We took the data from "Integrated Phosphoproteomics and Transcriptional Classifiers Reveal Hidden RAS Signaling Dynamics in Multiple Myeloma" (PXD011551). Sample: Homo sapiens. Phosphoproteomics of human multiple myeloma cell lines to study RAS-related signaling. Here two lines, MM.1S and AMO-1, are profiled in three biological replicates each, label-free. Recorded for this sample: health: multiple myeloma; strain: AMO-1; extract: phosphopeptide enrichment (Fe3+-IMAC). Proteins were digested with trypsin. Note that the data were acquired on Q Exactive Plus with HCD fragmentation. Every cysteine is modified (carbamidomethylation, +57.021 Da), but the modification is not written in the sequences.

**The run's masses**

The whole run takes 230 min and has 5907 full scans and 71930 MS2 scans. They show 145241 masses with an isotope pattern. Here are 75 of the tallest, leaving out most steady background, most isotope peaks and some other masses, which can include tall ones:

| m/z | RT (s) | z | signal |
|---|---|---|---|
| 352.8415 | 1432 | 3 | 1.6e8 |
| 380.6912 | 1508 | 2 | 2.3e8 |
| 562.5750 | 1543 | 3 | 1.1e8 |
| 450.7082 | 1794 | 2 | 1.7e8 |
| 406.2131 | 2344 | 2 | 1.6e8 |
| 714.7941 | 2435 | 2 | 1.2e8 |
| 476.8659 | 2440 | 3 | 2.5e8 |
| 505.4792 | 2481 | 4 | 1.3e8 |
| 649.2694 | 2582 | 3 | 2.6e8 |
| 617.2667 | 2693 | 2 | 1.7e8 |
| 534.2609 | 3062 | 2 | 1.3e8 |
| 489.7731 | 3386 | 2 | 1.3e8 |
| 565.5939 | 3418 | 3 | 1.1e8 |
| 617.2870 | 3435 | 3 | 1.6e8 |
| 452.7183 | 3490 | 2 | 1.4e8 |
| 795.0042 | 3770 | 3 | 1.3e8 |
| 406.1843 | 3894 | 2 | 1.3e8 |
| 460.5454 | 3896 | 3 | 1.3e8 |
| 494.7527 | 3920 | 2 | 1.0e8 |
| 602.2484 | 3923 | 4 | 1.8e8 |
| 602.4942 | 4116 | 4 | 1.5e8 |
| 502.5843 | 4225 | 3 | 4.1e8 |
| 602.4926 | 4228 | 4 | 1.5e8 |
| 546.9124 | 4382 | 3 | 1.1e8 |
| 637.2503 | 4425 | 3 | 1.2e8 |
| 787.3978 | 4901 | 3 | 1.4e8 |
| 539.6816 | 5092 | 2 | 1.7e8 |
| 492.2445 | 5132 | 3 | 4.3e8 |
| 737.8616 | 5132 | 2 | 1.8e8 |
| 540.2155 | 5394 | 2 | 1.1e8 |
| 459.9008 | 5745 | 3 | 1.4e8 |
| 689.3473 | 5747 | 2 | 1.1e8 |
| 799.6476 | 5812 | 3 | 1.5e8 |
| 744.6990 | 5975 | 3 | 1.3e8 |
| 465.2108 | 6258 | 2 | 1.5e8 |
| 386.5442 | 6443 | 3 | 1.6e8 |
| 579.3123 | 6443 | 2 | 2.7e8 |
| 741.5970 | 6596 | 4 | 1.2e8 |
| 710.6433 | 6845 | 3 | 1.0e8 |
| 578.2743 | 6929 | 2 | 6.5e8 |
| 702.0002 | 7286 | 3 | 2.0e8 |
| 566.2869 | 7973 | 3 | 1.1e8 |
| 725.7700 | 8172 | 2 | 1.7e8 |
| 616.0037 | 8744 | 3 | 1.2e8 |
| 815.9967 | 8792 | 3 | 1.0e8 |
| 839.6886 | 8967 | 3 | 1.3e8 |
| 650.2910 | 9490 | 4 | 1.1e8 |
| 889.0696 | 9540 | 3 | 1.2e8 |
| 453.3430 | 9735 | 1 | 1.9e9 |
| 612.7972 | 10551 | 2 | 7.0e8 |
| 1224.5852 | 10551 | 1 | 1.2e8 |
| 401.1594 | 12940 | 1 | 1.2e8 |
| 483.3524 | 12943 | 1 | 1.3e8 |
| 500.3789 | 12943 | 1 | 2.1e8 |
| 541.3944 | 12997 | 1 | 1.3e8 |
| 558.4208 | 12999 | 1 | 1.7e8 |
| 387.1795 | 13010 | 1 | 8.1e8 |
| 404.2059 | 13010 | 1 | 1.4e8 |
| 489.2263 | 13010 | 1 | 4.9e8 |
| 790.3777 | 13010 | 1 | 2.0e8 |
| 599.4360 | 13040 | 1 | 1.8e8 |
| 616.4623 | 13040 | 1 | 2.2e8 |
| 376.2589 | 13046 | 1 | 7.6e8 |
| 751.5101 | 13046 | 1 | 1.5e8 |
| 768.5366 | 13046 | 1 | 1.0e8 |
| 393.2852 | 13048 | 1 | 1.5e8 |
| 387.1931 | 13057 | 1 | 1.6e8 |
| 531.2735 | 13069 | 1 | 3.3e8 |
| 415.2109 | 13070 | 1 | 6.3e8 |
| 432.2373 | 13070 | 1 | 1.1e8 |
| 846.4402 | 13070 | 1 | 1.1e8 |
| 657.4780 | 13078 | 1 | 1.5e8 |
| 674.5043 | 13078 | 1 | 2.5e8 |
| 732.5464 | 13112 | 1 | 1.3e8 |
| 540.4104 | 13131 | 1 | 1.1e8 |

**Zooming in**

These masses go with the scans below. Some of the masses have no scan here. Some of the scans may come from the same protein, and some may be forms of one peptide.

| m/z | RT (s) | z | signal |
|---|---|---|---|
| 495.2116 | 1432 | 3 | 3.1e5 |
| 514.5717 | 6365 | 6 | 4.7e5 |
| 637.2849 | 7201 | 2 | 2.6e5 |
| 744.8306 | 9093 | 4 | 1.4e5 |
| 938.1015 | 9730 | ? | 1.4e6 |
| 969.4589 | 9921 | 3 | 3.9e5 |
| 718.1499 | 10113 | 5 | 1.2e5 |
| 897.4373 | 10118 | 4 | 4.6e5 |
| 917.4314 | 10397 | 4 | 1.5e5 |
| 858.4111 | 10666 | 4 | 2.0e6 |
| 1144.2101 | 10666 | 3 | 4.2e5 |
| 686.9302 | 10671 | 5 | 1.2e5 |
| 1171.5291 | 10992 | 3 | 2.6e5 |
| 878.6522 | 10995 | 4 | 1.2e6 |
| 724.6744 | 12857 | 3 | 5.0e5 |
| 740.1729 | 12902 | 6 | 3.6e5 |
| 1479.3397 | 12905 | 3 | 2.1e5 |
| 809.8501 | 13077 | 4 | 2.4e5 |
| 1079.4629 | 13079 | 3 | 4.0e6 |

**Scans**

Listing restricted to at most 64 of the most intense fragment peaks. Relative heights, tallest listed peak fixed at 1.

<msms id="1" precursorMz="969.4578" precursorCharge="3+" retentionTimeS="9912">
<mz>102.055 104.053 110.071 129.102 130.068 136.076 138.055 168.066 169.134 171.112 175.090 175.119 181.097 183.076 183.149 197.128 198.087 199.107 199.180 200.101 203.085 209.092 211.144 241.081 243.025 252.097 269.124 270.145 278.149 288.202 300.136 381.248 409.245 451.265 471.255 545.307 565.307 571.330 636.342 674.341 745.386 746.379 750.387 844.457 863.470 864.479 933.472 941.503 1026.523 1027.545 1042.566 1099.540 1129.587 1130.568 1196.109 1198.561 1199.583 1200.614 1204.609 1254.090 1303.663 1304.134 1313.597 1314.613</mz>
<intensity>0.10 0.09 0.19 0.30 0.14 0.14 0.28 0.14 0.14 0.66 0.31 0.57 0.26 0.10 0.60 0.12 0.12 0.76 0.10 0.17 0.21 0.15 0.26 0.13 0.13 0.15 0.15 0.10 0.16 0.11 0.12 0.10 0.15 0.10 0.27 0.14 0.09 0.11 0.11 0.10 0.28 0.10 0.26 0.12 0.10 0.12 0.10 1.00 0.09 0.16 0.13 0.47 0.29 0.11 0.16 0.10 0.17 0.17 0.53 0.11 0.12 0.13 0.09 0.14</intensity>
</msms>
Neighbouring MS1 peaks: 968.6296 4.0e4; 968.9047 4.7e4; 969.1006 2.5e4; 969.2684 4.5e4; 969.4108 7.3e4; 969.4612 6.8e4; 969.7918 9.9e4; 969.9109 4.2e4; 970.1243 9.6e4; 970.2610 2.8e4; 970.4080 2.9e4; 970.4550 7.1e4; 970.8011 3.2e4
Fragment matches:
ion	m/z
y1	175.119
y4	545.307
y5	674.341
y6	745.386
y7	844.457
y8	941.503
y8²⁺	471.255
y9	1042.566
y10	1129.587
y11	1200.614
y24²⁺	1304.134
b2	203.085
b3	300.136
y21-H3PO4²⁺	1099.540
y23-H3PO4²⁺	1204.609
y25-H3PO4²⁺	1303.663
a2	175.090
internal-APT	270.145
internal-PTPI	409.245
imm. E	102.055
imm. M	104.053
Matches:
* MAPTPIPTRS(ph)PSDSSTASTPVAEQIER (weak, 50%)
* MAPTPIPTRSPSDS(ph)STASTPVAEQIER (very weak, 15%)
* MAPTPIPTRSPS(ph)DSSTASTPVAEQIER (very weak, 10%)
* MAPTPIPTRSPSDSS(ph)TASTPVAEQIER (very weak, 10%)
* anything else (very weak, 15%)
Localization is not certain.
From: Drebrin (DBN1, Q16643)

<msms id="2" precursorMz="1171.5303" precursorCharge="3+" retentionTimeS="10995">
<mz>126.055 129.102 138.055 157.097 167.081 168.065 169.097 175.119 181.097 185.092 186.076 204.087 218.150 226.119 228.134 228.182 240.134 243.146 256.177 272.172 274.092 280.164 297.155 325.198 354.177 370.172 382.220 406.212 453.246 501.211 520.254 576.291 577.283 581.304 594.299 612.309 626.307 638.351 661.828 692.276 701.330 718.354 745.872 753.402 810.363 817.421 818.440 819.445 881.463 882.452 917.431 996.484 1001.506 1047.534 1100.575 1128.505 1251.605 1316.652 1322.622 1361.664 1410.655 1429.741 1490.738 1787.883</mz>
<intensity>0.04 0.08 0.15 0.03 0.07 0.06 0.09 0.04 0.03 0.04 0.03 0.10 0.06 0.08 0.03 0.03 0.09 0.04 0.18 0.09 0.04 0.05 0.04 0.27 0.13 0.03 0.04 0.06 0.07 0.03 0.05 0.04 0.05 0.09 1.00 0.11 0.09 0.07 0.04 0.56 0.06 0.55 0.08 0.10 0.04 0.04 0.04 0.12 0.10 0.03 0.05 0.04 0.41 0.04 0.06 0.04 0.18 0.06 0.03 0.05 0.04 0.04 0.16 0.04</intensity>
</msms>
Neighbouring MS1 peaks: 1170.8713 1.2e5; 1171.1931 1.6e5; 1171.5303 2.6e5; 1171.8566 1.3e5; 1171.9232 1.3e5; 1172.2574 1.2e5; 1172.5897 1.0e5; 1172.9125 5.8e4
Fragment matches:
ion	m/z
y2	218.150
y4	406.212
y5	520.254
y7	718.354
y8	817.421
y10	1001.506
y11	1100.575
y13	1316.652
y14	1429.741
y19²⁺	996.484
y27²⁺	1410.655
b2	256.177
b6	692.276
b8	917.431
y1-H2O	129.102
y7-NH3	701.330
y27-H3PO4²⁺	1361.664
b3-H3PO4	325.198
b4-H3PO4	382.220
b6-H3PO4	594.299
b8-H3PO4	819.445
a2	228.182
internal-SP-CO	157.097
internal-SP-H2O	167.081
internal-PA	169.097
internal-SP	185.092
internal-PAQ	297.155
internal-PTNG	370.172
internal-PTNGM	501.211
Matches:
* RVS(ph)GPDPKPGSN(deam)CSPAQS(ph)VLSEVPSVPTNGMAK at M+1 (weak, 60%)
* RVS(ph)GPDPKPGSNCS(ph)PAQSVLSEVPSVPTNGMAK at M+2 (very weak, 10%)
* RVS(ph)GPDPKPGSNCSPAQS(ph)VLSEVPSVPTNGMAK at M+2 (very weak, 10%)
* RVS(ph)GPDPKPGSNCSPAQ(deam)S(ph)VLSEVPSVPTNGMAK at M+1 (very weak, 10%)
From: Ubiquitin-like modifier-activating enzyme 1 (UBA1, P22314)

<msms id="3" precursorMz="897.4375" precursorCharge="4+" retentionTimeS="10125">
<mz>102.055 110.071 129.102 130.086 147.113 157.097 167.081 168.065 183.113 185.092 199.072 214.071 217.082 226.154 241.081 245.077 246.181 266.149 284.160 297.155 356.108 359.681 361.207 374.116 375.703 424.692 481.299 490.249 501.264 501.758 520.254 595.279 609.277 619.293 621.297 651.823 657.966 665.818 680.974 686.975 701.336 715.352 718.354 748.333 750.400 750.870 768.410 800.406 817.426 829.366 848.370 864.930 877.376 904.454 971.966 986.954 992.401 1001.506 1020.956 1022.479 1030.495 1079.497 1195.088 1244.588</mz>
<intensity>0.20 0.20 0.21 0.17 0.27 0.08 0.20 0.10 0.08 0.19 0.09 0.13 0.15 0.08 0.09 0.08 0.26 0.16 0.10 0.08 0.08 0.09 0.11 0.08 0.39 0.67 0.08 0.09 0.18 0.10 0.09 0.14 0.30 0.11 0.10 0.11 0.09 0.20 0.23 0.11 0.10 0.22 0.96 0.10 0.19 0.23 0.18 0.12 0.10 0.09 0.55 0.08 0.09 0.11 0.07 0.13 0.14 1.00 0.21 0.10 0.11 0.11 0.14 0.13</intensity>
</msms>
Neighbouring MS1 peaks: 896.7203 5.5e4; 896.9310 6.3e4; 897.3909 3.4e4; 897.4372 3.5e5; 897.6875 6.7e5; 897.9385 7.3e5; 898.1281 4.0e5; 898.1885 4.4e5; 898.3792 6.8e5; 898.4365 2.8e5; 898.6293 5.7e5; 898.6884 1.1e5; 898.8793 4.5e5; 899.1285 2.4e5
Fragment matches:
ion	m/z
y1	147.113
y5	520.254
y6	621.297
y7	718.354
y7²⁺	359.681
y8	817.426
y9	904.454
y10	1001.506
b7	848.370
b7²⁺	424.692
b18³⁺	657.966
b19³⁺	686.975
b20²⁺	1079.497
y1-H2O	129.102
y1-NH3	130.086
b4-H3PO4	481.299
b7-H3PO4	750.400
b7-H3PO4²⁺	375.703
b15-H2O²⁺	829.366
b19-H2O²⁺	1020.956
b23-H3PO4²⁺	1195.088
internal-SP-CO	157.097
internal-SP-H2O	167.081
internal-SP	185.092
internal-SE-H2O	199.072
internal-SE	217.082
internal-PK	226.154
internal-VPS-H2O	266.149
internal-VPS	284.160
internal-PAQ	297.155
imm. E	102.055
Matches:
* RRVS(ph)GPDPKPGSNCSPAQSVLSEVPSVPTNGMAK (strong, 90%)
From: Ubiquitin-like modifier-activating enzyme 1 (UBA1, P22314)

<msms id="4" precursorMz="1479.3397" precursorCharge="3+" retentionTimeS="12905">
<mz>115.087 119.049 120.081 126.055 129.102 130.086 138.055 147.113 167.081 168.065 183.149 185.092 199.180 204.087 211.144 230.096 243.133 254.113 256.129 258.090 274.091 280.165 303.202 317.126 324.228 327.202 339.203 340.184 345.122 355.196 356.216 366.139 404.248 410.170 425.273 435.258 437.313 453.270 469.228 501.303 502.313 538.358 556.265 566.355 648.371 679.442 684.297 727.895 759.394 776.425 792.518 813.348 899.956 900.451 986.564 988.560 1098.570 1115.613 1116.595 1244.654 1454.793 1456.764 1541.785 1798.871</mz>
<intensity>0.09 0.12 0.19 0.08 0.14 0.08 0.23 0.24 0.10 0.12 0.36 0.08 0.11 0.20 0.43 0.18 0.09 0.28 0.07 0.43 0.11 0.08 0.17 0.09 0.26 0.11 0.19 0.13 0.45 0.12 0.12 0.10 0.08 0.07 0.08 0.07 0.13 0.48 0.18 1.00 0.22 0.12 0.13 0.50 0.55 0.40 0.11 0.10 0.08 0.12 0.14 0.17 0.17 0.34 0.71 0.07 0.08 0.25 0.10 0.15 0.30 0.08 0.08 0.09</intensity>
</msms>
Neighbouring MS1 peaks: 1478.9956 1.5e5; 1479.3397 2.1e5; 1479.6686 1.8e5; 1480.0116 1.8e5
Fragment matches:
ion	m/z
y1	147.113
y3	303.202
y4	404.248
y5	501.303
y6	648.371
y7	776.425
y9	986.564
y10	1115.613
y11	1244.654
y13	1454.793
y13²⁺	727.895
y16²⁺	899.956
b3	324.228
b4	437.313
b6	679.442
b7	792.518
y1-H2O	129.102
y1-NH3	130.086
y7-NH3	759.394
y10-NH3	1098.570
a2	199.180
internal-SP-H2O	167.081
internal-IP-CO	183.149
internal-SP	185.092
internal-IP	211.144
internal-PC-CO	230.096
internal-LE	243.133
internal-PTG	256.129
internal-PC	258.090
internal-PLQ	339.203
internal-ELP	340.184
internal-PCS	345.122
internal-PTGV	355.196
internal-LLE	356.216
internal-FFD	410.170
internal-PLLE	453.270
internal-PLEE	469.228
internal-PLLEL	566.355
internal-PCSPLE	684.297
imm. F	120.081
y16²⁺ M+1	900.451
Matches:
* IIPLLELPS(ph)VS(ph)EDDSEEEFFDAPCSPLEEPLQFPTGVK at M+2 (very weak, 30%)
* IIPLLELPS(ph)VSEDDS(ph)EEEFFDAPCSPLEEPLQFPTGVK at M+2 (very weak, 20%)
* IIPLLELPSVS(ph)EDDS(ph)EEEFFDAPCSPLEEPLQFPTGVK at M+2 (very weak, 15%)
* IIPLLELPS(ph)VSEDDSEEEFFDAPCS(ph)PLEEPLQFPTGVK at M+2 (very weak, 10%)
* anything else (very weak, 25%)
Localization is not certain.
From: Intermembrane lipid transfer protein VPS13A (VPS13A, Q96RL7), if the peptide is right

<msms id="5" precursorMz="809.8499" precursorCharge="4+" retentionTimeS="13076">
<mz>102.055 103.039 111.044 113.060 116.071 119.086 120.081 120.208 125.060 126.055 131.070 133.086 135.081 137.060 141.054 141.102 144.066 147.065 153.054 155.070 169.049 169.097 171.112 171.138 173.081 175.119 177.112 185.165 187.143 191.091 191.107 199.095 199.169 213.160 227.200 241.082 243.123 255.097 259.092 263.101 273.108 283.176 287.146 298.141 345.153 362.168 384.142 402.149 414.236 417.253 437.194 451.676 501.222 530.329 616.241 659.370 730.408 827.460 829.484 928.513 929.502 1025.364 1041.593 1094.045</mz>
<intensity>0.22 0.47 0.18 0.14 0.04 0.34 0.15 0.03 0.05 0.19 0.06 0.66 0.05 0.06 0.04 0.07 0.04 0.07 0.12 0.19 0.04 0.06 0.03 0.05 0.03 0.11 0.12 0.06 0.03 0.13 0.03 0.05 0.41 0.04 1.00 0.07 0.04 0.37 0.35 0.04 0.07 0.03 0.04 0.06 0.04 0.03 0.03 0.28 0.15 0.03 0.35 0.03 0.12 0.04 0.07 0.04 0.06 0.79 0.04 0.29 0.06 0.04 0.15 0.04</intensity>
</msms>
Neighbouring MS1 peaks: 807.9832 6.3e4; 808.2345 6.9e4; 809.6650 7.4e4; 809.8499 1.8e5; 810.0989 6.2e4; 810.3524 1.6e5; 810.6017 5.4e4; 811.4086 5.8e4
Fragment matches:
ion	m/z
y1	175.119
y3	417.253
y4	530.329
y5	659.370
y6	730.408
y7	827.460
y7²⁺	414.236
y8	928.513
y9	1041.593
b1	144.066
b2	273.108
b3	402.149
b4	501.222
b5	616.241
b2-H2O	255.097
b3-H2O	384.142
a1	116.071
internal-PAE	298.141
imm. E	102.055
imm. F	120.081
Matches:
* (ac)-TEEVDFLGQDS(ph)DGGS(ph)EEVVLTPAELIER (strong, 90%)
From: DNA replication complex GINS protein SLD5 (GINS4, Q9BRT9)

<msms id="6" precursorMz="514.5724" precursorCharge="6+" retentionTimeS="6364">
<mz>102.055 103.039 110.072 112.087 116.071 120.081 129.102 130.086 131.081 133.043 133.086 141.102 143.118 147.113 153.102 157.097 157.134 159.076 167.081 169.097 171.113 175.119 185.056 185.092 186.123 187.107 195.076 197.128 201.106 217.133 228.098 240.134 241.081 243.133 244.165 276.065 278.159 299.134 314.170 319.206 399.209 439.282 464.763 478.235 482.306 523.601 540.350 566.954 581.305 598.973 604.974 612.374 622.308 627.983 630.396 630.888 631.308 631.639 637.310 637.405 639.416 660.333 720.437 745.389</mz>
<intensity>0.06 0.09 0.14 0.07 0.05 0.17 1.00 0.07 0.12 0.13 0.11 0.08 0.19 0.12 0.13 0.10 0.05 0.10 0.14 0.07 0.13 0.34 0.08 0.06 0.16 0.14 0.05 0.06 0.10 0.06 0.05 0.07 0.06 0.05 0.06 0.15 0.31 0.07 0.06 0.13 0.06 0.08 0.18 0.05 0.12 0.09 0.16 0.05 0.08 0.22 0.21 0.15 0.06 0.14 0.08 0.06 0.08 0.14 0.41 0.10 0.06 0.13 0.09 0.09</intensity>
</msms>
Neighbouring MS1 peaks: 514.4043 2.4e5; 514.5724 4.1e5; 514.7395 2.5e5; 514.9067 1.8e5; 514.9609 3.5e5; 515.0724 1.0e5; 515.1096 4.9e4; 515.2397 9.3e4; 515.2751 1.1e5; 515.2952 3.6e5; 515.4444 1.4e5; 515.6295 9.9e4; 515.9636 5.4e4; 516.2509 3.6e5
Fragment matches:
ion	m/z
y1	175.119
y4²⁺	278.159
y13³⁺	523.601
y15³⁺	604.974
b2	171.113
b8	631.308
b2-H2O	153.102
b3-H2O	240.134
a2	143.118
imm. H	110.072
imm. R-NH3	112.087
imm. F	120.081
imm. C(cam)	133.043
Matches:
* VASASAGSCDVPS(ph)PFNHRPGSHLDSHRR at M+1 (weak, 40%)
* VAS(ph)ASAGSCDVPSPFNHRPGSHLDSHRR at M+1 (very weak, 10%)
* VASAS(ph)AGSCDVPSPFNHRPGSHLDSHRR at M+1 (very weak, 10%)
* VASASAGS(ph)CDVPSPFNHRPGSHLDSHRR at M+1 (very weak, 10%)
* anything else (very weak, 30%)
Localization is not certain.
From: Drebrin (DBN1, Q16643), if the peptide is right

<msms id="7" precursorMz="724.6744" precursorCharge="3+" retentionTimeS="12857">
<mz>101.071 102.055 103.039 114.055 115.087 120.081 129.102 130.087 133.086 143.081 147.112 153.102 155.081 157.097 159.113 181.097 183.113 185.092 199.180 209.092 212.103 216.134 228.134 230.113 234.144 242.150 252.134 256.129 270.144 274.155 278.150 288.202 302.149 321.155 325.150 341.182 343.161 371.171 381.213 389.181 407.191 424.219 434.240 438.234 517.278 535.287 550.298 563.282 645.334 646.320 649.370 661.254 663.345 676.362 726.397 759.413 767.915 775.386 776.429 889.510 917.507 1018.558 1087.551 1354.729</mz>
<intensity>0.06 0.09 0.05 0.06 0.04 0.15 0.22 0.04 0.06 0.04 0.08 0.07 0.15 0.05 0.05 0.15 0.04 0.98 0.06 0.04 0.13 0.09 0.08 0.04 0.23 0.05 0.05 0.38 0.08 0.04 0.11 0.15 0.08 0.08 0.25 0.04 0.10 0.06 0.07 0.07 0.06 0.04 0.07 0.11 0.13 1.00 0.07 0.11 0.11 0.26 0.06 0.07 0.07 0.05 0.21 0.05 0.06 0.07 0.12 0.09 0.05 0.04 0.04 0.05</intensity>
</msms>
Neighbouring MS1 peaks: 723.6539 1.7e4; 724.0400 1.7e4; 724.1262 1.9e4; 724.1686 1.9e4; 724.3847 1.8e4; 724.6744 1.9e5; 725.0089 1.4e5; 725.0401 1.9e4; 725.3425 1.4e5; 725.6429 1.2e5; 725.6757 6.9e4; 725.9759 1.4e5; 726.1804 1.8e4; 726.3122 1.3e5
Fragment matches:
ion	m/z
y1	147.112
y2	234.144
y3	381.213
y4	438.234
y5	535.287
y6	663.345
y7	776.429
y8	889.510
y9	1018.558
y14²⁺	775.386
b1	114.055
b2	185.092
b3	256.129
b4	343.161
y1-H2O	129.102
y1-NH3	130.087
y2-H2O	216.134
y5-H2O	517.278
y6-H2O	645.334
y6-NH3	646.320
y13-H3PO4	1354.729
y14-H3PO4²⁺	726.397
b4-H2O	325.150
b5-H2O	424.219
a2	157.097
a3	228.134
internal-AA-CO	115.087
internal-AA	143.081
internal-PG	155.081
internal-AAS-H2O	212.103
internal-AAS	230.113
internal-LQ	242.150
internal-PPG	252.134
internal-PGF	302.149
internal-PGFS	389.181
internal-PPGS(ph)LE	661.254
imm. Q	101.071
imm. E	102.055
imm. F	120.081
Matches:
* (ac)-AAASVT(ph)PPGS(ph)LELLQPGFSK (strong, 95%)
From: TNF receptor-associated factor 2 (TRAF2, Q12933)

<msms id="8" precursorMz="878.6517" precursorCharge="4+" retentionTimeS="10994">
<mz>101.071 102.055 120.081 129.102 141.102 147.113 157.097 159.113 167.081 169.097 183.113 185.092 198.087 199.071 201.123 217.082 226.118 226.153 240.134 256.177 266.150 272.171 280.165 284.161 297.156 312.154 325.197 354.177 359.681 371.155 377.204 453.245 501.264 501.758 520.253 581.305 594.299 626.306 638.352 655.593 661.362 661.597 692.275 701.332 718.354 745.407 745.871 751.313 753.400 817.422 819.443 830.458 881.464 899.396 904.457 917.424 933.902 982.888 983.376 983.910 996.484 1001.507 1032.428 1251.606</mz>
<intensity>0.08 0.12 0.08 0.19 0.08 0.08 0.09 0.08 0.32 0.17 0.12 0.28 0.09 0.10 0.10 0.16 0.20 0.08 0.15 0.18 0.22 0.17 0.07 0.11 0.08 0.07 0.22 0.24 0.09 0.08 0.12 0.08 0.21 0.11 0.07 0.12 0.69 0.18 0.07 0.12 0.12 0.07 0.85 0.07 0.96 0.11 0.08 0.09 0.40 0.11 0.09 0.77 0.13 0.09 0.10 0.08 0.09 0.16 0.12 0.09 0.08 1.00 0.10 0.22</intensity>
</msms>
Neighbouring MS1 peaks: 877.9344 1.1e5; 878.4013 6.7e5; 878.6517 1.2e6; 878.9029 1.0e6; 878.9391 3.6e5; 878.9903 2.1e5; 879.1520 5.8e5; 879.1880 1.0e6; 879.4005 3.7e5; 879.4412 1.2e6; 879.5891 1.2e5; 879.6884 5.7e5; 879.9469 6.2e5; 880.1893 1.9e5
Fragment matches:
ion	m/z
y1	147.113
y5	520.253
y7	718.354
y7²⁺	359.681
y8	817.422
y9	904.457
y10	1001.507
b2	256.177
b6	692.275
b8	917.424
b18³⁺	661.597
y1-H2O	129.102
y2-NH3	201.123
y7-NH3	701.332
b3-H3PO4	325.197
b6-H3PO4	594.299
b8-H3PO4	819.443
b14-H3PO4²⁺	751.313
b18-H2O²⁺	982.888
b18-NH3²⁺	983.376
b19-H2O²⁺	1032.428
internal-PA-CO	141.102
internal-PS-CO	157.097
internal-PS-H2O	167.081
internal-PA	169.097
internal-PS	185.092
internal-SE-H2O	199.071
internal-SE	217.082
internal-PK	226.153
internal-VPS-H2O	266.150
internal-VPS	284.161
internal-PAQ	297.156
internal-PKPGSN	581.305
imm. Q	101.071
imm. E	102.055
Matches:
* RVS(ph)GPDPKPGSNCS(ph)PAQSVLSEVPSVPTNGMAK at M+1 (moderate, 65%)
* RVS(ph)GPDPKPGS(ph)NCSPAQSVLSEVPSVPTNGMAK at M+1 (very weak, 20%)
* anything else (very weak, 15%)
Localization is not certain.
From: Ubiquitin-like modifier-activating enzyme 1 (UBA1, P22314)

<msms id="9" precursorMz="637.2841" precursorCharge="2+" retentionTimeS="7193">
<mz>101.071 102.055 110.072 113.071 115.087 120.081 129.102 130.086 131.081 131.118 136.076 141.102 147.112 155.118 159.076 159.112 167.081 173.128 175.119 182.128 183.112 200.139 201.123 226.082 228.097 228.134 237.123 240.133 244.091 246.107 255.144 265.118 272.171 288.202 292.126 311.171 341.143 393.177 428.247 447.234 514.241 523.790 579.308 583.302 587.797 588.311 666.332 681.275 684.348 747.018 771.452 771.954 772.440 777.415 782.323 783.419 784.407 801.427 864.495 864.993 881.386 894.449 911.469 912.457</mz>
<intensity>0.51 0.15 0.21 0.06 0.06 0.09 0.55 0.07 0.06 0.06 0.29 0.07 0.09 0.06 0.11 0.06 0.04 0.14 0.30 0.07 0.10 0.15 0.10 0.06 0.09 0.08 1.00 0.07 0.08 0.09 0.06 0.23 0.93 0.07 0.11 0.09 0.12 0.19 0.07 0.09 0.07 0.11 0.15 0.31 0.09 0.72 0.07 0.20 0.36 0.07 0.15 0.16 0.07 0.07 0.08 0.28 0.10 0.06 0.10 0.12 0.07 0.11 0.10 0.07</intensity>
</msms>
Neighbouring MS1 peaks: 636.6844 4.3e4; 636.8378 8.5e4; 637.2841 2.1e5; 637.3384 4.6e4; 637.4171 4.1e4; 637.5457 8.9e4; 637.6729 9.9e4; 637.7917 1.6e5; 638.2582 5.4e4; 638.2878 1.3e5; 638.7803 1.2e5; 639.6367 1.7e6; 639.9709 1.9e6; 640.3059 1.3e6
Fragment matches:
ion	m/z
y1	175.119
y2	272.171
y5	681.275
y5²⁺	341.143
y6	782.323
y7	881.386
b2	265.118
b3	393.177
y2-NH3	255.144
y5-H3PO4	583.302
y6-H3PO4	684.348
y7-H3PO4	783.419
y8-H3PO4	911.469
a2	237.123
internal-VT-CO	173.128
internal-VT-H2O	183.112
internal-QV-CO	200.139
internal-VT	201.123
internal-QV	228.134
internal-YQ	292.126
imm. Q	101.071
imm. Y	136.076
Matches:
* TYQVTPMT(ph)PR (very strong, 99%)
From: Disks large-associated protein 5 (DLGAP5, Q15398)

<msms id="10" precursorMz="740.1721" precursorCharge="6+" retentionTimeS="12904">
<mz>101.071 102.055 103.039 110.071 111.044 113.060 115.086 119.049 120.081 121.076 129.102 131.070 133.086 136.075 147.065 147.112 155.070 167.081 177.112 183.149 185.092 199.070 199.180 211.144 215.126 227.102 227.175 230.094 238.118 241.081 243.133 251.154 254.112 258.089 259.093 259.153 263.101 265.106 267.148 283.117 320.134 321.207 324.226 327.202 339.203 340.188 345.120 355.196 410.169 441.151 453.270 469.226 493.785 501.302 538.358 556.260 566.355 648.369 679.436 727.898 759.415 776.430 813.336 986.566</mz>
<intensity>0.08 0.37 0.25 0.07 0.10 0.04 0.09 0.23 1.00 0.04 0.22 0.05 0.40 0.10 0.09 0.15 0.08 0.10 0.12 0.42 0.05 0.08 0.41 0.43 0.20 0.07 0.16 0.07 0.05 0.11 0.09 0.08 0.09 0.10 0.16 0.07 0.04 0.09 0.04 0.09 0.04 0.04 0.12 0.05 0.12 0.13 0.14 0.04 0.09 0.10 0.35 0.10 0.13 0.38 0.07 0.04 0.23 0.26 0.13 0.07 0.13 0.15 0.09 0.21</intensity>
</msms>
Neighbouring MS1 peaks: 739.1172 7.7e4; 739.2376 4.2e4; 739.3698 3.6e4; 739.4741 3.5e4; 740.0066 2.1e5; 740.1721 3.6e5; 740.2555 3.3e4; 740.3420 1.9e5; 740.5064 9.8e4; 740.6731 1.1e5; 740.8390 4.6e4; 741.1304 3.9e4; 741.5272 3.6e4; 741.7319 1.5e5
Fragment matches:
ion	m/z
y1	147.112
y5	501.302
y5²⁺	251.154
y6	648.369
y7	776.430
y9	986.566
y9²⁺	493.785
y13²⁺	727.898
b2	227.175
b3	324.226
b6	679.436
y1-H2O	129.102
a2	199.180
internal-PLQ	339.203
internal-ELP	340.188
internal-PTGV	355.196
internal-FFD	410.169
internal-PLLE	453.270
internal-PLEE	469.226
internal-PLLEL	566.355
imm. Q	101.071
imm. E	102.055
imm. F	120.081
Matches:
* IIPLLELPS(ph)VSEDDSEEEFFDAPCS(ph)PLEEPLQFPTGVK at M+2 (very weak, 25%)
* IIPLLELPSVS(ph)EDDSEEEFFDAPCS(ph)PLEEPLQFPTGVK at M+2 (very weak, 10%)
* IIPLLELPS(ph)VS(ph)EDDSEEEFFDAPCSPLEEPLQFPTGVK at M+2 (very weak, 5%)
* IIPLLELPS(ph)VSEDDS(ph)EEEFFDAPCSPLEEPLQFPTGVK at M+2 (very weak, 5%)
* anything else (weak, 55%)
Localization is not certain.
From: Intermembrane lipid transfer protein VPS13A (VPS13A, Q96RL7), if the peptide is right

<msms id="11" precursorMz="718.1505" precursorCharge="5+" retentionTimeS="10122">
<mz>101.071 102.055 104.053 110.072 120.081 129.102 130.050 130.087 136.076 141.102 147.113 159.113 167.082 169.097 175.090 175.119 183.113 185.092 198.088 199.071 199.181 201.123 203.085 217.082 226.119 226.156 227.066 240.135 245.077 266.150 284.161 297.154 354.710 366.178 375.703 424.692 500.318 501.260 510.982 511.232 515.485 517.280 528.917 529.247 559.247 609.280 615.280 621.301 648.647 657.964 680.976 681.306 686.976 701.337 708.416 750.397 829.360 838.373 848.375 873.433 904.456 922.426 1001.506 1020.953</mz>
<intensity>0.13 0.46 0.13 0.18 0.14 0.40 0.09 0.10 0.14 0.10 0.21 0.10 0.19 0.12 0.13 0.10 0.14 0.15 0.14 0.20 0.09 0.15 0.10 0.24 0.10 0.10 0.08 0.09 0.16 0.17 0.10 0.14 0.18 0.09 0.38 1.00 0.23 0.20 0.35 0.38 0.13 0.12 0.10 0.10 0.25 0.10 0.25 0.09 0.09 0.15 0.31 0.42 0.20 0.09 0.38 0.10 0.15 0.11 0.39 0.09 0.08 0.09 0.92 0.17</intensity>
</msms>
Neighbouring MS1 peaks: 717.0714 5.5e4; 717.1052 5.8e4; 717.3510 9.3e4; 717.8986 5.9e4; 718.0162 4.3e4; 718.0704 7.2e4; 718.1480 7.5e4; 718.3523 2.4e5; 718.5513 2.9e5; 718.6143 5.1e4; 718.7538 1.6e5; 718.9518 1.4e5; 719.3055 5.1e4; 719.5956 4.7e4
The same neutral mass as scan 3, at another charge and at about the same time. Shared peaks include scan 3's b7, b7²⁺, b18³⁺, b19³⁺, y1, y6, y9 and y10.
Fragment matches:
ion	m/z
y1	147.113
y6	621.301
y9	904.456
y10	1001.506
y10²⁺	501.260
b7	848.375
b7²⁺	424.692
b15²⁺	838.373
b15³⁺	559.247
b17³⁺	615.280
b18³⁺	657.964
b19³⁺	686.976
y1-H2O	129.102
y1-NH3	130.087
y2-NH3	201.123
b7-H3PO4	750.397
b7-H3PO4²⁺	375.703
b15-H2O²⁺	829.360
b17-H3PO4²⁺	873.433
b19-H2O²⁺	1020.953
internal-PA-CO	141.102
internal-SP-H2O	167.082
internal-PA	169.097
internal-MA-CO	175.090
internal-SP	185.092
internal-SE-H2O	199.071
internal-MA	203.085
internal-SE	217.082
internal-PK	226.156
internal-VPS-H2O	266.150
internal-VPS	284.161
internal-PAQ	297.154
imm. Q	101.071
imm. E	102.055
imm. M	104.053
Matches:
* RRVS(ph)GPDPKPGSNCSPAQSVLSEVPSVPTNGMAK (strong, 90%)
From: Ubiquitin-like modifier-activating enzyme 1 (UBA1, P22314)

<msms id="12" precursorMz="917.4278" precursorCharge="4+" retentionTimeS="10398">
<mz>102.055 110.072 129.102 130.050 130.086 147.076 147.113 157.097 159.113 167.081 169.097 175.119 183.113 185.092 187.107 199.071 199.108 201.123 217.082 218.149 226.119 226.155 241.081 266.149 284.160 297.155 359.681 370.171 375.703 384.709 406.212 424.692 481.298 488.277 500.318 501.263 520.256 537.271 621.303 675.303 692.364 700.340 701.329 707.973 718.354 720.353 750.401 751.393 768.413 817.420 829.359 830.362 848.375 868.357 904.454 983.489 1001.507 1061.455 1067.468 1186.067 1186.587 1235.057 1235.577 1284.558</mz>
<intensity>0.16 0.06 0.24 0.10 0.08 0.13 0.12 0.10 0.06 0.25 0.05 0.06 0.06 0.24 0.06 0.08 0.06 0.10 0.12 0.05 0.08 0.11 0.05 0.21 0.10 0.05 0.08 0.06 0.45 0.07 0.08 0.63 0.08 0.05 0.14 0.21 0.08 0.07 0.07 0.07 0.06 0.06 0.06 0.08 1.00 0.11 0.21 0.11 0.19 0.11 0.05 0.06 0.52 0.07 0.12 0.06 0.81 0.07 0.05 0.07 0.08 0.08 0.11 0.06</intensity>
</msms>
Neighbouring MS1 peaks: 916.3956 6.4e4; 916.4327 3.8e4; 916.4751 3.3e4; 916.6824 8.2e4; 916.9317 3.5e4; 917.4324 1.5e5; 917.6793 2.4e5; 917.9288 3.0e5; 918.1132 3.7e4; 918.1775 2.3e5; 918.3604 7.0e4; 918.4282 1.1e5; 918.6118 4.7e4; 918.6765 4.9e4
Against scan 3, this peptide measures about 79.96 Da heavier. The peaks in common include that scan's y1, y5, y6, y7, y7²⁺, y8, y9 and y10.
Fragment matches:
ion	m/z
y1	147.113
y2	218.149
y4	406.212
y5	520.256
y6	621.303
y7	718.354
y7²⁺	359.681
y8	817.420
y9	904.454
y10	1001.507
y10²⁺	501.263
b7	848.375
b7²⁺	424.692
b9²⁺	537.271
y1-H2O	129.102
y1-NH3	130.086
y2-NH3	201.123
y7-H2O	700.340
y7-NH3	701.329
y10-H2O	983.489
b4-H3PO4	481.298
b7-H3PO4	750.401
b7-H2O	830.362
b7-H3PO4²⁺	375.703
b9-H3PO4²⁺	488.277
b15-H3PO4²⁺	829.359
b23-H3PO4²⁺	1235.057
internal-PS-CO	157.097
internal-SV-CO	159.113
internal-PS-H2O	167.081
internal-PA	169.097
internal-PS	185.092
internal-SV	187.107
internal-SE-H2O	199.071
internal-PT	199.108
internal-SE	217.082
internal-PK	226.155
internal-VPS-H2O	266.149
internal-VPS	284.160
internal-PAQ	297.155
internal-PTNG	370.171
imm. E	102.055
Matches:
* RRVS(ph)GPDPKPGSNCS(ph)PAQSVLSEVPSVPTNGMAK (weak, 55%)
* RRVS(ph)GPDPKPGS(ph)NCSPAQSVLSEVPSVPTNGMAK (very weak, 25%)
* anything else (very weak, 20%)
Localization is not certain.
From: Ubiquitin-like modifier-activating enzyme 1 (UBA1, P22314), if the peptide is right

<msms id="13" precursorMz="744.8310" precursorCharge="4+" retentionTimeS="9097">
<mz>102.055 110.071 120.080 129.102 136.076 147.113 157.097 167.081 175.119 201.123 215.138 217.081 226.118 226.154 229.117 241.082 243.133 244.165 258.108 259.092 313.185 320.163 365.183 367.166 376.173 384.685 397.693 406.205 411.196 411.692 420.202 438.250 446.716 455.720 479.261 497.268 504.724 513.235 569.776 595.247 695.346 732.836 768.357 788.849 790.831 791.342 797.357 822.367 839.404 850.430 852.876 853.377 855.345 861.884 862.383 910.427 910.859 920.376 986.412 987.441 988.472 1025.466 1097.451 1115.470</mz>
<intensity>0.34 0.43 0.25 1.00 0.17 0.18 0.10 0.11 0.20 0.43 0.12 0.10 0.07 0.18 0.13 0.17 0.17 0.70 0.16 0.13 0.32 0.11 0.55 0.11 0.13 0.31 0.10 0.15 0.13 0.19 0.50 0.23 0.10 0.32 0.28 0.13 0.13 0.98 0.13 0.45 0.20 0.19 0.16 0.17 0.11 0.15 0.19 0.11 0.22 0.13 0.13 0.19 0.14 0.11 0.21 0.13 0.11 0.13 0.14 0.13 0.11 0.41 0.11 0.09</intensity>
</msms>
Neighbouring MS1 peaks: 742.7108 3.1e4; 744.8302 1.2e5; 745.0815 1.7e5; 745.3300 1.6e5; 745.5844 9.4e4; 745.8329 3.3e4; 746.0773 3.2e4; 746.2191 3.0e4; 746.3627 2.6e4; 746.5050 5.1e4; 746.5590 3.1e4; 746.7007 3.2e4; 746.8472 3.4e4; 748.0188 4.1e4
Fragment matches:
ion	m/z
y1	147.113
y2	244.165
y5	595.247
y13²⁺	790.831
y14²⁺	855.345
b4	438.250
b6²⁺	320.163
b7	768.357
b7²⁺	384.685
b8	839.404
b8²⁺	420.202
b9	910.427
b9²⁺	455.720
b10	1025.466
b10²⁺	513.235
b11²⁺	569.776
y1-H2O	129.102
y2-H2O	226.154
y3-H3PO4	313.185
y3-H3PO4²⁺	157.097
y5-H3PO4	497.268
y15-H2O²⁺	910.859
b7-NH3²⁺	376.173
b8-NH3	822.367
b8-H2O²⁺	411.196
b8-NH3²⁺	411.692
b9-H2O²⁺	446.716
b10-NH3²⁺	504.724
internal-DL-CO	201.123
internal-LE-CO	215.138
internal-SE	217.081
internal-DL	229.117
internal-EE-H2O	241.082
internal-LE	243.133
internal-AAD	258.108
internal-EE	259.092
imm. E	102.055
imm. H	110.071
imm. F	120.080
Matches:
* KTAHNSEAADLEESFNEHELEPSS(ph)PK (very strong, 98%)
From: Isoform 2 of PHD finger protein 6 (PHF6, Q8IWS0-2)

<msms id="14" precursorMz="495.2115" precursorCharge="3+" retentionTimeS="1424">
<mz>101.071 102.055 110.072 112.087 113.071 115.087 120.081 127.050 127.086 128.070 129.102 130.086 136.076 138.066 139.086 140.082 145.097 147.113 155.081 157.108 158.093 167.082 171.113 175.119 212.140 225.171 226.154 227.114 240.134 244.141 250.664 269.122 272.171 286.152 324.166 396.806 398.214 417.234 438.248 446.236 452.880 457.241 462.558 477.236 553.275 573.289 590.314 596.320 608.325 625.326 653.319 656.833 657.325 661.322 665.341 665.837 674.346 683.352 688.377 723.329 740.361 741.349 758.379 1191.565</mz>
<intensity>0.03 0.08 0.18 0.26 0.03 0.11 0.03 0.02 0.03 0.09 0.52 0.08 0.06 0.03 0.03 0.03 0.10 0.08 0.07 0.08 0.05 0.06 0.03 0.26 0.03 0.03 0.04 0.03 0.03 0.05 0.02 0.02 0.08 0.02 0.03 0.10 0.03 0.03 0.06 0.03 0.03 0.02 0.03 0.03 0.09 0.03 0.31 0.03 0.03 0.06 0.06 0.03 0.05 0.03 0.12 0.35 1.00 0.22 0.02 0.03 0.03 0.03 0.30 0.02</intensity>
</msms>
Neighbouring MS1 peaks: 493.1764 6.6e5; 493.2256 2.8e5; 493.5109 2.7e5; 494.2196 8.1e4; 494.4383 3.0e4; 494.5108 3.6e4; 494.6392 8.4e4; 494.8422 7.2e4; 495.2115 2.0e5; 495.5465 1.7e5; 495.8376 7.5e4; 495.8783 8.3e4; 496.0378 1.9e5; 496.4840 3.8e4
Fragment matches: -
Matches: no confident match

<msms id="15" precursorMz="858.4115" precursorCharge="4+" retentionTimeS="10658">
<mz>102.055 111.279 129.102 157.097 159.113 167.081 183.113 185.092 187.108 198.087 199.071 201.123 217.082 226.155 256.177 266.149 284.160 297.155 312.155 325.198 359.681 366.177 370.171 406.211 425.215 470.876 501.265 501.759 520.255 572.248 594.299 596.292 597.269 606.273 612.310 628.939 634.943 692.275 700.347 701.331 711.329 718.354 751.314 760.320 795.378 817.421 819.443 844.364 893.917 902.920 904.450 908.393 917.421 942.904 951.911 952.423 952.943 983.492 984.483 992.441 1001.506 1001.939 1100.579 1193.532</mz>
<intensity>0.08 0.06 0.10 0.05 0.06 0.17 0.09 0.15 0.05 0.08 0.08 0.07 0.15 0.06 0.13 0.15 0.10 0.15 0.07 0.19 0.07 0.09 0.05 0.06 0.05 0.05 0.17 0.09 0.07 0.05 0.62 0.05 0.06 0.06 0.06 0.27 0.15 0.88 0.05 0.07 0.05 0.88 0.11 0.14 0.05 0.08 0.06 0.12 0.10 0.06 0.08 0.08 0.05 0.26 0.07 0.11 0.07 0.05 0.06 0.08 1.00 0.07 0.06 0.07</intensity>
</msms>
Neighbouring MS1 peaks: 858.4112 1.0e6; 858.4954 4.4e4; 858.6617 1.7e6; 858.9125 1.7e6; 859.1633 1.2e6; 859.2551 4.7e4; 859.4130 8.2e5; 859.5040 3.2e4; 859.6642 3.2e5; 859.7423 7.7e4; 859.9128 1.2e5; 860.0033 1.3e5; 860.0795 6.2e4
Compared with scan 11, the neutral mass is about 156.10 Da lighter. The peaks in common include scan 11's y9 and y10. Moved by the same mass, divided by the ion's charge: that scan's b7 to 692.275 (b6 here), b15²⁺ to 760.320 (b14²⁺ here), b19³⁺ to 634.943 (b18³⁺ here).
Fragment matches:
ion	m/z
y4	406.211
y5	520.255
y7	718.354
y7²⁺	359.681
y8	817.421
y9	904.450
y10	1001.506
y11	1100.579
y29³⁺	984.483
b2	256.177
b6	692.275
b8	917.421
b14²⁺	760.320
b16²⁺	844.364
b17²⁺	908.393
b18²⁺	951.911
b18³⁺	634.943
y1-H2O	129.102
y2-NH3	201.123
y7-H2O	700.347
y7-NH3	701.331
y10-H2O	983.492
b3-H3PO4	325.198
b6-H3PO4	594.299
b8-H3PO4	819.443
b14-H3PO4²⁺	711.329
b14-H2O²⁺	751.314
b16-H3PO4²⁺	795.378
b18-H3PO4²⁺	902.920
b18-H2O²⁺	942.904
b19-H2O²⁺	992.441
internal-SP-CO	157.097
internal-SV-CO	159.113
internal-SP-H2O	167.081
internal-SP	185.092
internal-SV	187.108
internal-SE-H2O	199.071
internal-SE	217.082
internal-PK	226.155
internal-VPS-H2O	266.149
internal-VPS	284.160
internal-PAQ	297.155
internal-PTNG	370.171
internal-PTNGMA	572.248
imm. E	102.055
Matches:
* RVS(ph)GPDPKPGSNCSPAQSVLSEVPSVPTNGMAK (very strong, 99%)
From: Ubiquitin-like modifier-activating enzyme 1 (UBA1, P22314)

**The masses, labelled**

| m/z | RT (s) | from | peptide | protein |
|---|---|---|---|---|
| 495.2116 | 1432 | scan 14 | no label | - |
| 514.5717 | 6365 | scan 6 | VASASAGSCDVPS(ph)PFNHRPGSHLDSHRR at M+1 (only a guess) | DBN1, if the peptide is right |
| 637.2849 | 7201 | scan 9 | TYQVTPMT(ph)PR | DLGAP5 |
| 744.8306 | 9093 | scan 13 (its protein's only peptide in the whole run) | KTAHNSEAADLEESFNEHELEPSS(ph)PK | PHF6 (rests on one peptide) |
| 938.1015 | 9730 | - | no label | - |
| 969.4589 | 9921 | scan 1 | MAPTPIPTRS(ph)PSDSSTASTPVAEQIER (site uncertain) | DBN1 |
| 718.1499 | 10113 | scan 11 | RRVS(ph)GPDPKPGSNCSPAQSVLSEVPSVPTNGMAK | UBA1 |
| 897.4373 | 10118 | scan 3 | RRVS(ph)GPDPKPGSNCSPAQSVLSEVPSVPTNGMAK | UBA1 |
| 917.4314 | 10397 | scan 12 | RRVS(ph)GPDPKPGSNCS(ph)PAQSVLSEVPSVPTNGMAK (uncertain) | UBA1, if the peptide is right |
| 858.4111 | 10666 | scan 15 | RVS(ph)GPDPKPGSNCSPAQSVLSEVPSVPTNGMAK | UBA1 |
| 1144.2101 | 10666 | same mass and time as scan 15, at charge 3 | RVS(ph)GPDPKPGSNCSPAQSVLSEVPSVPTNGMAK | UBA1 |
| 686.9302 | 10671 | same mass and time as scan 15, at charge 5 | RVS(ph)GPDPKPGSNCSPAQSVLSEVPSVPTNGMAK | UBA1 |
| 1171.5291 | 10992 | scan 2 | RVS(ph)GPDPKPGSN(deam)CSPAQS(ph)VLSEVPSVPTNGMAK at M+1 (modification uncertain) | UBA1 |
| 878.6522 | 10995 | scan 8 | RVS(ph)GPDPKPGSNCS(ph)PAQSVLSEVPSVPTNGMAK at M+1 (site uncertain) | UBA1 |
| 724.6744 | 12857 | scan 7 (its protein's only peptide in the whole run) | (ac)-AAASVT(ph)PPGS(ph)LELLQPGFSK | TRAF2 (rests on one peptide) |
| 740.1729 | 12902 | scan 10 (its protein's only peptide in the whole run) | IIPLLELPS(ph)VSEDDSEEEFFDAPCS(ph)PLEEPLQFPTGVK at M+2 (only a guess) | VPS13A, if the peptide is right (rests on one peptide) |
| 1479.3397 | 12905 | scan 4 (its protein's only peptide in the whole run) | IIPLLELPS(ph)VS(ph)EDDSEEEFFDAPCSPLEEPLQFPTGVK at M+2 (only a guess) | VPS13A, if the peptide is right (rests on one peptide) |
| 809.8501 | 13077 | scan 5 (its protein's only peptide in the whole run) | (ac)-TEEVDFLGQDS(ph)DGGS(ph)EEVVLTPAELIER | GINS4 (rests on one peptide) |
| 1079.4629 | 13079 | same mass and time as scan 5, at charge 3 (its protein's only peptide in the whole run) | (ac)-TEEVDFLGQDS(ph)DGGS(ph)EEVVLTPAELIER | GINS4 (rests on one peptide) |

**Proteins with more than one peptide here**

- Scans 2, 3, 8, 11 and 15: 2 peptides of Ubiquitin-like modifier-activating enzyme 1 (UBA1, P22314). These scans cover residues 10-43 of its 1058 residues. Scan 12 may belong here too.